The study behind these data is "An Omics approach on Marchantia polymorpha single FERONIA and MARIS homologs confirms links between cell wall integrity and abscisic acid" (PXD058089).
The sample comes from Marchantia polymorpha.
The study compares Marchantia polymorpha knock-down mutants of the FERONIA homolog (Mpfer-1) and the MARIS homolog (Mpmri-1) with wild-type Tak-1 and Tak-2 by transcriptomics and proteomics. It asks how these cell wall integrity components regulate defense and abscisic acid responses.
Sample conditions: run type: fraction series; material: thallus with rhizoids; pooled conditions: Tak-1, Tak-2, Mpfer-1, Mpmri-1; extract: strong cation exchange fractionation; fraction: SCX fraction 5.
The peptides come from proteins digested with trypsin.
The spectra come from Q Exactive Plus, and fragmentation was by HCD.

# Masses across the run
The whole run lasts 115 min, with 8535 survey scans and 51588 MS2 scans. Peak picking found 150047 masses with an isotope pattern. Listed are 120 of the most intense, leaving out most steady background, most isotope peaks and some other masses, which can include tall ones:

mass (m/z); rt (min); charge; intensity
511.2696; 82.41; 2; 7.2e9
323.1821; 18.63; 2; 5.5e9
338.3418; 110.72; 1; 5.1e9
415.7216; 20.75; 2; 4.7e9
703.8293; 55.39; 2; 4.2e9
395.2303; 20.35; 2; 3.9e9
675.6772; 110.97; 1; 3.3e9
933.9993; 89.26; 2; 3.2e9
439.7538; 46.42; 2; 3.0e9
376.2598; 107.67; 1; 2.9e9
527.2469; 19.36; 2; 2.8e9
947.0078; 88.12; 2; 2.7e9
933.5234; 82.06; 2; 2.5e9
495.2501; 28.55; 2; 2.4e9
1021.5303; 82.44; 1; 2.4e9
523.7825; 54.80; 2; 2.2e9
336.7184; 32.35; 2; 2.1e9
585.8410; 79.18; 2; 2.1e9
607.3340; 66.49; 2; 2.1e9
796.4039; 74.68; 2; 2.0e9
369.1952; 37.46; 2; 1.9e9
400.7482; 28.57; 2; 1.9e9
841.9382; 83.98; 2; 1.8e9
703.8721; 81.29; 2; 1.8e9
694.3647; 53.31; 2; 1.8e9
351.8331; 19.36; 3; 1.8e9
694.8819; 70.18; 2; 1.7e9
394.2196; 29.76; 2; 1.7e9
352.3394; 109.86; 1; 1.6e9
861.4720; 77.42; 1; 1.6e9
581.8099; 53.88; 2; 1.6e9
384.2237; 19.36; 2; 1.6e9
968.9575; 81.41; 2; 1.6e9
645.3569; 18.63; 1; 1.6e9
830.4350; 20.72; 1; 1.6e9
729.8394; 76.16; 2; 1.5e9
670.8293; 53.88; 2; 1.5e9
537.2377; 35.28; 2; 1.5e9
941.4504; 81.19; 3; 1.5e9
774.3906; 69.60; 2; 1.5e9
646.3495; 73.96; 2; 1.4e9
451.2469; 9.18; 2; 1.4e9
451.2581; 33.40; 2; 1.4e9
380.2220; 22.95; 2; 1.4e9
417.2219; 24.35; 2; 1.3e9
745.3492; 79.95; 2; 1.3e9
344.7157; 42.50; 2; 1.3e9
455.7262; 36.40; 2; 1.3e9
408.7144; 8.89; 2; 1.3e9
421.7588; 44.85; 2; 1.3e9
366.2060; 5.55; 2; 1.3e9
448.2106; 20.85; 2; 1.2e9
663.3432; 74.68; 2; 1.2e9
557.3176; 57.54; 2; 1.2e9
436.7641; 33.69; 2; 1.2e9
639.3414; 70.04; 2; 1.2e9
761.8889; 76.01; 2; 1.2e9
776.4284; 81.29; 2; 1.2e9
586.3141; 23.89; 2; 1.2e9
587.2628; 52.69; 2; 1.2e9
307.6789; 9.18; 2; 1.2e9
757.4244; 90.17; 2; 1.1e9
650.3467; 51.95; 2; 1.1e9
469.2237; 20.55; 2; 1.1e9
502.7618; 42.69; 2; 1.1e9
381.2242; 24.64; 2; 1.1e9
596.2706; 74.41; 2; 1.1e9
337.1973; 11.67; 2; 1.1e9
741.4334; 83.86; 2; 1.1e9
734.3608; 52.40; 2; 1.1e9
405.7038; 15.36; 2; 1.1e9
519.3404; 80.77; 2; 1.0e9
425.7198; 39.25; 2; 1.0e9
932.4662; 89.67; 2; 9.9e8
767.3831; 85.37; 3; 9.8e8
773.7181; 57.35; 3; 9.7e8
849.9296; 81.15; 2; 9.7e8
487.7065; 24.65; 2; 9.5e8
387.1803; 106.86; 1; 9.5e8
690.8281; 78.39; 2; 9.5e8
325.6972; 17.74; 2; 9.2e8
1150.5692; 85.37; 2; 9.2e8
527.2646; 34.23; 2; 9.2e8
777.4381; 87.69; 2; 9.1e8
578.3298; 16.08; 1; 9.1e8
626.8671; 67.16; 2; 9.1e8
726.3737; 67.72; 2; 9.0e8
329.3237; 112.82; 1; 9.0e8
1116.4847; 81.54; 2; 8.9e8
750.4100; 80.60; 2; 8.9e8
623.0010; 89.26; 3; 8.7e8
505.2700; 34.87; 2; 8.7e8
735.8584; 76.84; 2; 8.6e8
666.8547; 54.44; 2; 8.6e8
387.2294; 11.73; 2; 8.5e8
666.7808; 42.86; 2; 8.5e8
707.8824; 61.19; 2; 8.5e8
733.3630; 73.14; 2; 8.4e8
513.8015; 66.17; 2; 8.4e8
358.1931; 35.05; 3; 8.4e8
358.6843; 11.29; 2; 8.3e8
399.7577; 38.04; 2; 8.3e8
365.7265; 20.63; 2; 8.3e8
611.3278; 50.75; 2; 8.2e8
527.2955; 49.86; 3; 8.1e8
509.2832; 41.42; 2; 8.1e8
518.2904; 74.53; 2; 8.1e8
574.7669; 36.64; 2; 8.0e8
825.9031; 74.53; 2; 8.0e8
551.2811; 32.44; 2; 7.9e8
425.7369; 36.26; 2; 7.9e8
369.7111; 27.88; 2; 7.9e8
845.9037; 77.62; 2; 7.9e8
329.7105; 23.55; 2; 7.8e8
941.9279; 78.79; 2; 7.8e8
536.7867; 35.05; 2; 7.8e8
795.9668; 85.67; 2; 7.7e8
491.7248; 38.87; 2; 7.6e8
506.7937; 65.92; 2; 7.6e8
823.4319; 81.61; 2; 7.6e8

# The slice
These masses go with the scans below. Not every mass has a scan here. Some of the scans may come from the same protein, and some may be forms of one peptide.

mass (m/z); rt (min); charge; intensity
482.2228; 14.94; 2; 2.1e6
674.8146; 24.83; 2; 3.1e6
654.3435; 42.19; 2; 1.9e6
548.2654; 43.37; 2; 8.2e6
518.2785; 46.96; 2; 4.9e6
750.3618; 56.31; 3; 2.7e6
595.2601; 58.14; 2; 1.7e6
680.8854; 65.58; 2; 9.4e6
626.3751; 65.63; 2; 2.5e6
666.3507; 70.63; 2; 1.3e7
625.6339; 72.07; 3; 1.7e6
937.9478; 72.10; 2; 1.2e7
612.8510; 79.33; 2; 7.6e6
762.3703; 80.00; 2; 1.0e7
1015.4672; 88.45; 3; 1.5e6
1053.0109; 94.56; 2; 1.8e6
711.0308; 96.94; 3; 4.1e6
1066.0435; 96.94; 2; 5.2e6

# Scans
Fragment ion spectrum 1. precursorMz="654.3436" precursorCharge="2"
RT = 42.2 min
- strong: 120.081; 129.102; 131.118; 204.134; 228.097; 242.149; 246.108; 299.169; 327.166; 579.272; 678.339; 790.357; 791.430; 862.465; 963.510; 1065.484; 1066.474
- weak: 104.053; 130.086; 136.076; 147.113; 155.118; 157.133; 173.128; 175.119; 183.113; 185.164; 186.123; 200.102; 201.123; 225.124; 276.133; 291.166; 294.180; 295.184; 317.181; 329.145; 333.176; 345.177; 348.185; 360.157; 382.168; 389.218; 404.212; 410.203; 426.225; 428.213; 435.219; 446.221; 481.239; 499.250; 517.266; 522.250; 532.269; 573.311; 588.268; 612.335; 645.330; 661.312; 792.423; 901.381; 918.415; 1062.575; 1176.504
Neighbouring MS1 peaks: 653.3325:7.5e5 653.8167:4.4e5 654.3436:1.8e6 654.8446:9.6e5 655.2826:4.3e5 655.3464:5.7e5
Interpretation: SGTVTALVGSSGSGK
Probability: 99%
Next best: none close
From: ABC transporter B family member 28 (Mp_6g21450, A0AAF6BUJ3)
Peak labels:
y1: 147.11
y2: 204.13
y3: 291.17
y4: 348.19
y5: 435.22
y6: 522.25
y7: 579.27
y8: 678.34
y9: 791.43
y10: 862.47
y11: 963.51
y12: 1062.58
b3: 246.11
b4: 345.18
b5: 446.22
b6: 517.27
y1-H2O: 129.10
y1-NH3: 130.09
y2-H2O: 186.12
y8-NH3: 661.31
y13-H2O++: 573.31
b3-H2O: 228.10
b4-H2O: 327.17
b5-H2O: 428.21
b6-H2O: 499.25
b7-H2O: 612.34
a4: 317.18
precursor-H2O++: 645.33
TV-CO internal: 173.13
TV-H2O internal: 183.11
TV internal: 201.12

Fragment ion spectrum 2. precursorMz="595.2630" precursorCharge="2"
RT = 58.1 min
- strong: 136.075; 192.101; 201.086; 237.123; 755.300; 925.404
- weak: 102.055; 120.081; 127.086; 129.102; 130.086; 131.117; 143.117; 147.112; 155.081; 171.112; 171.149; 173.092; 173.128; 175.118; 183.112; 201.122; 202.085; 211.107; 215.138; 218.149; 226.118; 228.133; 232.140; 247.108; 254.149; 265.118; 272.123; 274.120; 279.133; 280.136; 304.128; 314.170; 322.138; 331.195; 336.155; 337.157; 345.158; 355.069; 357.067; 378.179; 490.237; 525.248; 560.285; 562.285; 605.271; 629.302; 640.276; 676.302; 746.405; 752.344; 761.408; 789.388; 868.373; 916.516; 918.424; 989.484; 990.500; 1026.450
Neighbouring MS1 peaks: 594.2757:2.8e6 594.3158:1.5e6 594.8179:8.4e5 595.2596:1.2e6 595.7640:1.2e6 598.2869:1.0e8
Interpretation: YTGLDDFC[Carbamidomethyl]AK
Probability: 99%
Next best: none close
From: Beta-mannosidase (Mp_6g04460, A0AAF6BNG4)
Peak labels:
y1: 147.11
y2: 218.15
y3: 378.18
y4: 525.25
y5: 640.28
y6: 755.30
y8: 925.40
y9: 1026.45
b2: 265.12
b3: 322.14
y1-H2O: 129.10
y1-NH3: 130.09
y2-NH3: 201.12
b2-H2O: 247.11
b3-H2O: 304.13
a2: 237.12
GL-CO internal: 143.12
GL internal: 171.11
F immonium: 120.08
Y immonium: 136.08

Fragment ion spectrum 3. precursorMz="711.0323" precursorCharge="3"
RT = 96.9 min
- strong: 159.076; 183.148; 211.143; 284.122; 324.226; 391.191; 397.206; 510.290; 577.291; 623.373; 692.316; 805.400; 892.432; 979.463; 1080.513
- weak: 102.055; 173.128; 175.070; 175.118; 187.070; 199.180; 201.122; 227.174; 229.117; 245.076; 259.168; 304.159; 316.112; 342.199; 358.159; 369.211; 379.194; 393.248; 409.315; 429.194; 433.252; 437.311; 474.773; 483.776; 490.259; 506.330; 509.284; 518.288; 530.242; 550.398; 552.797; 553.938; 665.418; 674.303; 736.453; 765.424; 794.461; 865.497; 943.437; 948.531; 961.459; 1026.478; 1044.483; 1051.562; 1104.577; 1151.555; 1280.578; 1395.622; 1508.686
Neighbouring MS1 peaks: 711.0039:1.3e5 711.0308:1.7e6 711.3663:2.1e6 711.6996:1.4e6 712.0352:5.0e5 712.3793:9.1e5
Interpretation: DAPILILDEATSSLDSVSER
Probability: 99%
Next best: none close
From: ABC transporter B family member 28 (Mp_6g21450, A0AAF6BUJ3)
Peak labels:
y1: 175.12
y2: 304.16
y3: 391.19
y4: 490.26
y5: 577.29
y6: 692.32
y7: 805.40
y8: 892.43
y9: 979.46
y10: 1080.51
y11: 1151.56
y13: 1395.62
y14: 1508.69
b2: 187.07
b3: 284.12
b4: 397.21
b5: 510.29
b6: 623.37
b7: 736.45
b10: 1051.56
y6-H2O: 674.30
y9-H2O: 961.46
b4-H2O: 379.19
a2: 159.08
a4: 369.21
SL-CO internal: 173.13
SS internal: 175.07
PI-CO internal: 183.15
IL-CO internal: 199.18
SL internal: 201.12
PI internal: 211.14
IL internal: 227.17
LD internal: 229.12
DE internal: 245.08
DEA internal: 316.11
PIL internal: 324.23
ILD internal: 342.20
LDE internal: 358.16
LDEA internal: 429.19
PILI internal: 437.31
PILILD internal: 665.42
E immonium: 102.06

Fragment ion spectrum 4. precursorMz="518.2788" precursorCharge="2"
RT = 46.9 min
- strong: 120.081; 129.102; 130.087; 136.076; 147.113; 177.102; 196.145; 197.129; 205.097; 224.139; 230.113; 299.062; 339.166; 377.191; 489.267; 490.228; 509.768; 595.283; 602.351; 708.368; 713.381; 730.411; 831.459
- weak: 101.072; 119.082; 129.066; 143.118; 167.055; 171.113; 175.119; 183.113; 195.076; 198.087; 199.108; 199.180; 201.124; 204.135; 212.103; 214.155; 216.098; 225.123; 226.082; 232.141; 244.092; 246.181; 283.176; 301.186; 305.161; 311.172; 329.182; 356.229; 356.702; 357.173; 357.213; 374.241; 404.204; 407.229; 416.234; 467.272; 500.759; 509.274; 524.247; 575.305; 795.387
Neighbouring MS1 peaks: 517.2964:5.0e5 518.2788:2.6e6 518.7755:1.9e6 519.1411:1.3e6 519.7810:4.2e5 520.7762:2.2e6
Interpretation: GFTQIDQVK
Probability: 99%
Next best: none close
From: Peroxidase (AXG93_3719s1480, A0A176VM88)
Peak labels:
y1: 147.11
y2: 246.18
y3: 374.24
y4: 489.27
y5: 602.35
y6: 730.41
y7: 831.46
y7++: 416.23
b2: 205.10
y1-H2O: 129.10
y1-NH3: 130.09
y3-H2O: 356.23
y3-NH3: 357.21
y6-NH3: 713.38
y6-H2O++: 356.70
y7-H2O++: 407.23
a2: 177.10
precursor-H2O++: 509.27
precursor-NH3++: 509.77
Q immonium: 101.07
F immonium: 120.08

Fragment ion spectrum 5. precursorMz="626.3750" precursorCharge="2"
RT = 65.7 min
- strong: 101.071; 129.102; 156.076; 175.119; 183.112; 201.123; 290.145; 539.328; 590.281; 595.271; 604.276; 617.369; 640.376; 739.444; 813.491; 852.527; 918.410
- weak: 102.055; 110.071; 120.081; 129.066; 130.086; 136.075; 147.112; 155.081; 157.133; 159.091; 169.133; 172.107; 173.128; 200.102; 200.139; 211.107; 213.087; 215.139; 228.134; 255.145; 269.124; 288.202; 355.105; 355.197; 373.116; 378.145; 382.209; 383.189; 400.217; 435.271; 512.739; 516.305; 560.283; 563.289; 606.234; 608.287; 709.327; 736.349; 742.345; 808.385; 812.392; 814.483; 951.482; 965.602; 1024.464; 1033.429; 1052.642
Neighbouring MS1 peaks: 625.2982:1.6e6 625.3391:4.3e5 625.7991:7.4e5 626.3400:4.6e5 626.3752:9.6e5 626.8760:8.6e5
Interpretation: QASLIVTPAPVR
Probability: 99%
Next best: none close
From: Uncharacterized protein (Mp_3g04850, A0AAF6AXH8)
Peak labels:
y1: 175.12
y5: 539.33
y6: 640.38
y7: 739.44
y8: 852.53
y10: 1052.64
b2: 200.10
b4: 400.22
b3-H2O: 269.12
b4-H2O: 382.21
b4-NH3: 383.19
a1: 101.07
a2: 172.11
precursor-H2O++: 617.37

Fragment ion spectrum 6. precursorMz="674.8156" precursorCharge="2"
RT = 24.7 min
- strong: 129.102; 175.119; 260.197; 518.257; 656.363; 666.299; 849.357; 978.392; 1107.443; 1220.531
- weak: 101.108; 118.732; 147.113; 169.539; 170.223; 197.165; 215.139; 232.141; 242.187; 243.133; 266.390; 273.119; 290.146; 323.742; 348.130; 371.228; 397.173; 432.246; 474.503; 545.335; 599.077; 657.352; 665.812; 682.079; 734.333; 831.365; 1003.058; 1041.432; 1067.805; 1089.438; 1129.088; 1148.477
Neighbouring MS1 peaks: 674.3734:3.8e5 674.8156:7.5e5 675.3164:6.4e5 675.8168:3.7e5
Interpretation: KLEEDTDVEDR
Probability: 99%
Next best: none close
From: Uncharacterized protein (AXG93_4751s1080, A0A176VFI2)
Peak labels:
y1: 175.12
y2: 290.15
y4: 518.26
y6: 734.33
y7: 849.36
y8: 978.39
y9: 1107.44
y10: 1220.53
b2: 242.19
b3: 371.23
b7: 831.37
y2-NH3: 273.12
y9-H2O: 1089.44
a1: 101.11
precursor-H2O++: 665.81
precursor-NH3++: 666.30
LE-CO internal: 215.14
LE internal: 243.13

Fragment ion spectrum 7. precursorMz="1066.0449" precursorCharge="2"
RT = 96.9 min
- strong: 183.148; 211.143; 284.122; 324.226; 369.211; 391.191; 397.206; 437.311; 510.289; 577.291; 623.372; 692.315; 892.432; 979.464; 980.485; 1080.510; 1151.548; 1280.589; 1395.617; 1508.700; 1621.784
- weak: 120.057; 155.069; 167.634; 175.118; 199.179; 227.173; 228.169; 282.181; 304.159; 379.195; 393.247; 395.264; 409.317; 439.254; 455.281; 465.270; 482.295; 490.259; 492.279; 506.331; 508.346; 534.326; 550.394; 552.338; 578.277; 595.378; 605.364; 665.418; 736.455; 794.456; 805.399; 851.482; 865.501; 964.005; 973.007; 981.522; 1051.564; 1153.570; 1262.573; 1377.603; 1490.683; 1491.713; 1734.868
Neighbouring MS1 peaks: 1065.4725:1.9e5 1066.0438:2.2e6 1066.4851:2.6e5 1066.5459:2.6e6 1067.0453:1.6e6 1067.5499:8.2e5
Same neutral mass as scan 3, in a different charge state and at about the same time. The peaks in common include scan 3's y6, y7, y8, y9, y10, y11, y13 and y14.
Interpretation: DAPILILDEATSSLDSVSER
Probability: 99%
Next best: none close
From: ABC transporter B family member 28 (Mp_6g21450, A0AAF6BUJ3)
Peak labels:
y1: 175.12
y2: 304.16
y3: 391.19
y4: 490.26
y5: 577.29
y6: 692.32
y7: 805.40
y8: 892.43
y9: 979.46
y10: 1080.51
y11: 1151.55
y12: 1280.59
y13: 1395.62
y14: 1508.70
y15: 1621.78
y16: 1734.87
y18++: 973.01
b3: 284.12
b4: 397.21
b5: 510.29
b6: 623.37
b7: 736.46
b8: 851.48
b10: 1051.56
y12-H2O: 1262.57
y13-H2O: 1377.60
y14-H2O: 1490.68
y18-H2O++: 964.01
b4-H2O: 379.20
b5-H2O: 492.28
b6-H2O: 605.36
a4: 369.21
a5: 482.30
a6: 595.38
PI-CO internal: 183.15
IL-CO internal: 199.18
PI internal: 211.14
IL internal: 227.17
API internal: 282.18
PIL internal: 324.23
APIL internal: 395.26
PILI internal: 437.31
LILD internal: 455.28
PILIL internal: 550.39
PILILD internal: 665.42

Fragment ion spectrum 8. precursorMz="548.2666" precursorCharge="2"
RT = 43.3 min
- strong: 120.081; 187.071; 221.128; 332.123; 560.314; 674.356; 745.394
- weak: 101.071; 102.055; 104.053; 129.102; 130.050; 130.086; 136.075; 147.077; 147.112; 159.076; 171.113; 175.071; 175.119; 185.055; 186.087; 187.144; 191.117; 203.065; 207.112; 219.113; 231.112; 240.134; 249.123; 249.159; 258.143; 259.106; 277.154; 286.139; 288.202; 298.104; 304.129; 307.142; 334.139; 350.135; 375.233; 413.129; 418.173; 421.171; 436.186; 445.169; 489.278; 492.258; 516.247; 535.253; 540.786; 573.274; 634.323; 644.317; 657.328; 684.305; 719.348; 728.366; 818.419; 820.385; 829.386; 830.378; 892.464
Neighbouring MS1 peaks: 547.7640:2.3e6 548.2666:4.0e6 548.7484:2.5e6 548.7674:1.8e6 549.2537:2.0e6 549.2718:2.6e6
Interpretation: DSFANANSLR as its M+1 isotope
Probability: 99%
Next best: none close
From: Peroxidase (AXG93_3719s1480, A0A176VM88)
Peak labels:
y1: 175.12
y2: 288.20
y3: 375.23
y4: 489.28
y5: 560.31
y6: 674.36
y7: 745.39
y8: 892.46
b2: 203.07
b3: 350.14
b4: 421.17
y6-NH3: 657.33
y7-NH3: 728.37
b2-H2O: 185.06
b3-H2O: 332.12
a2: 175.07
AN internal: 186.09
FA-CO internal: 191.12
FA internal: 219.11
F immonium: 120.08

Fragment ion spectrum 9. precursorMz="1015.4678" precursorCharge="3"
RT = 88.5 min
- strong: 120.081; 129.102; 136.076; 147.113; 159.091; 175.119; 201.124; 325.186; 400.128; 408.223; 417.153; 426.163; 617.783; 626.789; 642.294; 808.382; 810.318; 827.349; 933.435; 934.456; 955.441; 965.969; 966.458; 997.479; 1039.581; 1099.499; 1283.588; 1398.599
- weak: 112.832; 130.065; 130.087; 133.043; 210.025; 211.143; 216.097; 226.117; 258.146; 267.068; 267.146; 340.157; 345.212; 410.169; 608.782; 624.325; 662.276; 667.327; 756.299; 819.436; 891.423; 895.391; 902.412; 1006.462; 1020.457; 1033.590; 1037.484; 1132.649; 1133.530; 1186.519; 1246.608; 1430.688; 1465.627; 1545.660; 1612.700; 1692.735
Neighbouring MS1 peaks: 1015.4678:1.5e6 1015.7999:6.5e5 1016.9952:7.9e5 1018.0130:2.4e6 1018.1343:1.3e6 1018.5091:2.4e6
Interpretation: QQC[Carbamidomethyl]PQNAPLNTVFFDPSGSFPGQTYDK as its M+1 isotope
Probability: 98%
Next best: none close
From: Peroxidase (AXG93_3719s1480, A0A176VM88)
Peak labels:
y1: 147.11
y7: 808.38
y8: 955.44
y10: 1099.50
y11: 1186.52
y12: 1283.59
y12++: 642.29
y13: 1398.60
y14: 1545.66
y15: 1692.74
b3: 417.15
b6: 756.30
b7: 827.35
b9: 1037.48
y1-H2O: 129.10
y1-NH3: 130.09
b3-NH3: 400.13
b7-NH3: 810.32
b9-NH3: 1020.46
b10-H2O: 1133.53
TV internal: 201.12
PL internal: 211.14
NT internal: 216.10
PQ internal: 226.12
PLN internal: 325.19
PQN internal: 340.16
FFD internal: 410.17
PGQTYD internal: 662.28
F immonium: 120.08
C(cam) immonium: 133.04
Y immonium: 136.08

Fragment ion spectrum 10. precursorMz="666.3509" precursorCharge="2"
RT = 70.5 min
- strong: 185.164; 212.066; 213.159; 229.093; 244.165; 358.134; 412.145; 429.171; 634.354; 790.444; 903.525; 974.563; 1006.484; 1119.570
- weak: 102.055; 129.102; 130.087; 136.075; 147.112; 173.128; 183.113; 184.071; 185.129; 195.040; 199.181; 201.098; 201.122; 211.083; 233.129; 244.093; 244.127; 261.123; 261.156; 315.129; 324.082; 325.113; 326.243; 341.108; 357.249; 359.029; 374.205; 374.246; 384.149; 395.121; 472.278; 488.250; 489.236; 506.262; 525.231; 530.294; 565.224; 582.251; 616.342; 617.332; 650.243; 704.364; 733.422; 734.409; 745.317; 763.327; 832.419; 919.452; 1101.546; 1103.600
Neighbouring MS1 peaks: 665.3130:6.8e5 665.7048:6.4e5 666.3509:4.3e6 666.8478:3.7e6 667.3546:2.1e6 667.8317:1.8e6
Interpretation: NNEALGVPYLNK
Probability: 99%
Next best: none close
From: Xyloglucan endotransglucosylase/hydrolase (AXG93_2964s1030, A0A176VM37)
Peak labels:
y1: 147.11
y2: 261.16
y5: 634.35
y6: 733.42
y7: 790.44
y8: 903.53
y9: 974.56
y10: 1103.60
b2: 229.09
b3: 358.13
b4: 429.17
y1-H2O: 129.10
y1-NH3: 130.09
y2-NH3: 244.13
y5-NH3: 617.33
b2-H2O: 211.08
b2-NH3: 212.07
b3-NH3: 341.11
b4-NH3: 412.15
b5-NH3: 525.23
b6-NH3: 582.25
a2: 201.10
AL internal: 185.13
PY-CO internal: 233.13
NE internal: 244.09
PY internal: 261.12
NEA internal: 315.13
PYL internal: 374.21
PYLN internal: 488.25
E immonium: 102.06
Y immonium: 136.08
Likely also present: VILSSQTMDIPK (2+), giving b2 213.16, y2 244.17, b3 326.24, y3 357.25, y4 472.28, y6 704.36, y7 832.42, y8 919.45, y9 1006.48, y10 1119.57

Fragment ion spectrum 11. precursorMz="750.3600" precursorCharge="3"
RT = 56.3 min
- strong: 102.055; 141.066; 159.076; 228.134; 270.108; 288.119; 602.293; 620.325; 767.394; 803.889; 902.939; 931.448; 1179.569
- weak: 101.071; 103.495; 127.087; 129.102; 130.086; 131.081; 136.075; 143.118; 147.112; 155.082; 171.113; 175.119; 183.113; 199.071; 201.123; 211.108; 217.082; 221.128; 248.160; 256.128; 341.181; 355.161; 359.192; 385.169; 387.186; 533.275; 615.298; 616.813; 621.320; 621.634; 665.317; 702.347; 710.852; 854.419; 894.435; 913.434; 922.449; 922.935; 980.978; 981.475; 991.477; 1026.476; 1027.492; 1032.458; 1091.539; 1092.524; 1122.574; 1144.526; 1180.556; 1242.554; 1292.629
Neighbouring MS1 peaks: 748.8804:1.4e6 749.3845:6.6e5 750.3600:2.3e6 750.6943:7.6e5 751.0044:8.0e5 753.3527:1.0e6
Interpretation: ASEVGPTGEQLSTSHFPSSTTK as its M+1 isotope
Probability: 99%
Next best: none close
From: Beta-mannosidase (Mp_6g04460, A0AAF6BNG4)
Peak labels:
y1: 147.11
y2: 248.16
y6: 620.33
y7: 767.39
y9: 991.48
y10: 1092.52
y11: 1179.57
y13++: 710.85
y15++: 803.89
y16++: 854.42
y17++: 902.94
y18++: 931.45
y19++: 980.98
b2: 159.08
b3: 288.12
b4: 387.19
y1-H2O: 129.10
y1-NH3: 130.09
y13-NH3++: 702.35
y17-NH3++: 894.44
y18-H2O++: 922.45
y18-NH3++: 922.94
b2-H2O: 141.07
b3-H2O: 270.11
a2: 131.08
a4: 359.19
GP-CO internal: 127.09
GP internal: 155.08
LS-H2O internal: 183.11
SE-H2O internal: 199.07
LS internal: 201.12
SE internal: 217.08
GPT internal: 256.13
PTGE internal: 385.17
Q immonium: 101.07
E immonium: 102.06
y19++ 13C: 981.48

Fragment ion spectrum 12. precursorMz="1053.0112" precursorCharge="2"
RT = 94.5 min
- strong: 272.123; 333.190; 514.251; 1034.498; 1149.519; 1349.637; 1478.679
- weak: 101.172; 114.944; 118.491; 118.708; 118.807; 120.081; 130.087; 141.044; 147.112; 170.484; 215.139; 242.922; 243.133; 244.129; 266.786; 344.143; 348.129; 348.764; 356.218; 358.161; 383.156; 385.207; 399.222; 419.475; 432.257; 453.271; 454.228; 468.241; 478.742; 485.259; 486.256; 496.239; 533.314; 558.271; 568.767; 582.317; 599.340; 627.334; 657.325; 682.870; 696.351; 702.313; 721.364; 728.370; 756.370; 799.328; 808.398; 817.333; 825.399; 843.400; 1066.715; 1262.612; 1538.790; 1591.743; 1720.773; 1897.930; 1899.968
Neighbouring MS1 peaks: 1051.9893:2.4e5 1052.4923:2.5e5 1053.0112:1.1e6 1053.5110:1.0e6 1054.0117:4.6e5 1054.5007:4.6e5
Interpretation: DGVLELESLDPESGMTVWK
Probability: 99%
Next best: none close
From: Uncharacterized protein (AXG93_4751s1080, A0A176VFI2)
Peak labels:
y1: 147.11
y2: 333.19
y3: 432.26
y4: 533.31
y6: 721.36
y7: 808.40
y9: 1034.50
y10: 1149.52
y11: 1262.61
y12: 1349.64
y13: 1478.68
y14: 1591.74
b3: 272.12
b4: 385.21
b5: 514.25
b6: 627.33
b7: 756.37
b8: 843.40
y1-NH3: 130.09
b5-H2O: 496.24
b8-H2O: 825.40
a3: 244.13
a5: 486.26
a6: 599.34
LE-CO internal: 215.14
LE internal: 243.13
LEL internal: 356.22
GVLE internal: 399.22
LELE internal: 485.26

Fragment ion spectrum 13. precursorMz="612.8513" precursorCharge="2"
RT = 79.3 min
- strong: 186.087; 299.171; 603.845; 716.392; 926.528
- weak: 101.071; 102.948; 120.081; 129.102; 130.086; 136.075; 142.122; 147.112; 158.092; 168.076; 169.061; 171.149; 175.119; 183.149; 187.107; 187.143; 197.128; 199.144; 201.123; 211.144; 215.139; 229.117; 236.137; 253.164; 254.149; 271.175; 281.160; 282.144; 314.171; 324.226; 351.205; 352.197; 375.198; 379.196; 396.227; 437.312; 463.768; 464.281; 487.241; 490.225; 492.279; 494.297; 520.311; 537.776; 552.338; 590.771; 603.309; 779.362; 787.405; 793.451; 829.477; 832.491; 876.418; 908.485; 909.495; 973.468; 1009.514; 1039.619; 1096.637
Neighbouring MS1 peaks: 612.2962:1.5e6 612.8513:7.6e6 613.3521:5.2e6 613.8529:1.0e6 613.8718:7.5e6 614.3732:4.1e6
Interpretation: QGLPIIIDAER
Probability: 99%
Next best: none close
From: Carbohydrate kinase PfkB domain-containing protein (AXG93_4182s1310, A0A176VFG3)
Peak labels:
y1: 175.12
y3: 375.20
y4: 490.23
y5: 603.31
y6: 716.39
y7: 829.48
y8: 926.53
y8++: 463.77
y9: 1039.62
y9++: 520.31
y10: 1096.64
b2: 186.09
b3: 299.17
b4: 396.23
y8-NH3: 909.50
b2-H2O: 168.08
b2-NH3: 169.06
b3-H2O: 281.16
b3-NH3: 282.14
b4-NH3: 379.20
b5-NH3: 492.28
b8-H2O: 832.49
a1: 101.07
a2: 158.09
a3: 271.18
precursor-H2O++: 603.85
LP-CO internal: 183.15
ID-CO internal: 201.12
LP internal: 211.14
ID internal: 229.12
LPI internal: 324.23
LPII internal: 437.31
PIIID internal: 552.34

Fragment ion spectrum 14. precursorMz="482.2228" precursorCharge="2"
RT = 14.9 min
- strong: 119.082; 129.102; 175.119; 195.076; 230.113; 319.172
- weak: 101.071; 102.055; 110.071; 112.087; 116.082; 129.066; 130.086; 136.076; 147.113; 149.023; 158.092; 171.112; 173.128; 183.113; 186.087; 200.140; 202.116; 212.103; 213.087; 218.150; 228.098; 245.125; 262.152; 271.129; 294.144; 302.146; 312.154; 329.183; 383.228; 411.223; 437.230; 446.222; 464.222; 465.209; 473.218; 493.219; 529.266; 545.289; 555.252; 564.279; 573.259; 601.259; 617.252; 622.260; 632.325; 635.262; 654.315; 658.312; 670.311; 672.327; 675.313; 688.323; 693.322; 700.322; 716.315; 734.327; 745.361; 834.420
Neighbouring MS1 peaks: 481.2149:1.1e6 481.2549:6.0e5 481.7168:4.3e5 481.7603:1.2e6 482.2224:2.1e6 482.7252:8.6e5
Interpretation: AGTVDTEDR
Probability: 35%
Next best: none close
From: Carbohydrate kinase PfkB domain-containing protein (AXG93_4182s1310, A0A176VFG3), if the peptide is right
Peak labels:
y1: 175.12
y5: 635.26
y6: 734.33
b2: 129.07
b3: 230.11
b4: 329.18
y1-NH3: 158.09
y5-H2O: 617.25
y6-H2O: 716.32
b3-H2O: 212.10
a2: 101.07
a3: 202.12
precursor-H2O++: 473.22
E immonium: 102.06
R-NH3 immonium: 112.09

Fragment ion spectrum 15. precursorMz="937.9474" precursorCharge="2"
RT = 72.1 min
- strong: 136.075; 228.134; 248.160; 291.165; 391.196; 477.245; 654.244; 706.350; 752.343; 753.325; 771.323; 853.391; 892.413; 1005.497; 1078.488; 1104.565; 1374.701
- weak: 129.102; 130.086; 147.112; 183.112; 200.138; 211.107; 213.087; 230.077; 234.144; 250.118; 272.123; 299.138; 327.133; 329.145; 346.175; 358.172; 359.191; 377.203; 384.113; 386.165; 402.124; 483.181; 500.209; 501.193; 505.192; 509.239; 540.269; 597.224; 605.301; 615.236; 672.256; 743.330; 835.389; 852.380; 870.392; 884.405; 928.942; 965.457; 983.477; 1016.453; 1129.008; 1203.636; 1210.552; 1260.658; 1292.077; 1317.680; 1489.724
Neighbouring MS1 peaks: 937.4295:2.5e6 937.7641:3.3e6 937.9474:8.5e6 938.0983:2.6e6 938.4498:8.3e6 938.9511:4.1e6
Interpretation: VGDGGDGGGVVLGETQWGSK
Probability: 99%
Next best: none close
From: Uncharacterized protein (AXG93_4751s1080, A0A176VFI2)
Peak labels:
y1: 147.11
y2: 234.14
y3: 291.17
y4: 477.25
y5: 605.30
y6: 706.35
y7: 835.39
y8: 892.41
y9: 1005.50
y10: 1104.57
y11: 1203.64
y12: 1260.66
y13: 1317.68
y14: 1374.70
y15: 1489.72
b3: 272.12
b4: 329.15
b5: 386.17
b6: 501.19
b8: 615.24
b9: 672.26
b10: 771.32
b11: 870.39
b12: 983.48
y1-NH3: 130.09
b6-H2O: 483.18
b8-H2O: 597.22
b9-H2O: 654.24
b11-H2O: 852.38
b12-H2O: 965.46
a2: 129.10
a5: 358.17
a10: 743.33
precursor-H2O++: 928.94
GDG internal: 230.08

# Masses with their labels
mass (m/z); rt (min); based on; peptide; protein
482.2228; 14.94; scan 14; AGTVDTEDR (only a guess); Carbohydrate kinase PfkB domain-containing protein (A0A176VFG3), if the peptide is right
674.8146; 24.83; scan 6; KLEEDTDVEDR; Uncharacterized protein (A0A176VFI2)
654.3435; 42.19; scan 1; SGTVTALVGSSGSGK; ABC transporter B family member 28 (A0AAF6BUJ3)
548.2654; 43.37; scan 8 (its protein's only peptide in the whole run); DSFANANSLR as its M+1 isotope; Peroxidase (A0A176VM88) (rests on one peptide)
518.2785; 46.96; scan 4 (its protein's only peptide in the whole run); GFTQIDQVK; Peroxidase (A0A176VM88) (rests on one peptide)
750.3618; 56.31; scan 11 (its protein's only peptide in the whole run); ASEVGPTGEQLSTSHFPSSTTK as its M+1 isotope; Beta-mannosidase (A0AAF6BNG4) (rests on one peptide)
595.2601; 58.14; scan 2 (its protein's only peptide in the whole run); YTGLDDFC[Carbamidomethyl]AK; Beta-mannosidase (A0AAF6BNG4) (rests on one peptide)
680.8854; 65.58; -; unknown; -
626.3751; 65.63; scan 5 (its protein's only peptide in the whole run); QASLIVTPAPVR; Uncharacterized protein (A0AAF6AXH8) (rests on one peptide)
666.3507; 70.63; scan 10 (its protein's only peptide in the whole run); NNEALGVPYLNK; Xyloglucan endotransglucosylase/hydrolase (A0A176VM37) (rests on one peptide)
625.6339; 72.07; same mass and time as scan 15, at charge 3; VGDGGDGGGVVLGETQWGSK; Uncharacterized protein (A0A176VFI2)
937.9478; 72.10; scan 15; VGDGGDGGGVVLGETQWGSK; Uncharacterized protein (A0A176VFI2)
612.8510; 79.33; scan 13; QGLPIIIDAER; Carbohydrate kinase PfkB domain-containing protein (A0A176VFG3)
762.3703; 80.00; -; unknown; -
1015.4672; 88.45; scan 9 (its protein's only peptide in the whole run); QQC[Carbamidomethyl]PQNAPLNTVFFDPSGSFPGQTYDK as its M+1 isotope; Peroxidase (A0A176VM88) (rests on one peptide)
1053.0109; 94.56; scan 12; DGVLELESLDPESGMTVWK; Uncharacterized protein (A0A176VFI2)
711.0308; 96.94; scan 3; DAPILILDEATSSLDSVSER; ABC transporter B family member 28 (A0AAF6BUJ3)
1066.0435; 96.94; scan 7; DAPILILDEATSSLDSVSER; ABC transporter B family member 28 (A0AAF6BUJ3)

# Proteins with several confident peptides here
- Scans 1, 3 and 7: 2 peptides of ABC transporter B family member 28 (Mp_6g21450, A0AAF6BUJ3). These scans cover residues 547-561 and 678-697 of its 764 residues.
- Scans 2 and 11: 2 peptides of Beta-mannosidase (Mp_6g04460, A0AAF6BNG4). These scans cover residues 14-35 and 630-639 of its 934 residues.
- Scans 4, 8 and 9: 3 peptides of Peroxidase (AXG93_3719s1480, A0A176VM88). These scans cover residues 46-64 and 189-215 of its 286 residues.
- Scans 6, 12 and 15: 3 peptides of Uncharacterized protein (AXG93_4751s1080, A0A176VFI2). These scans cover residues 538-548, 663-682 and 793-811 of its 853 residues.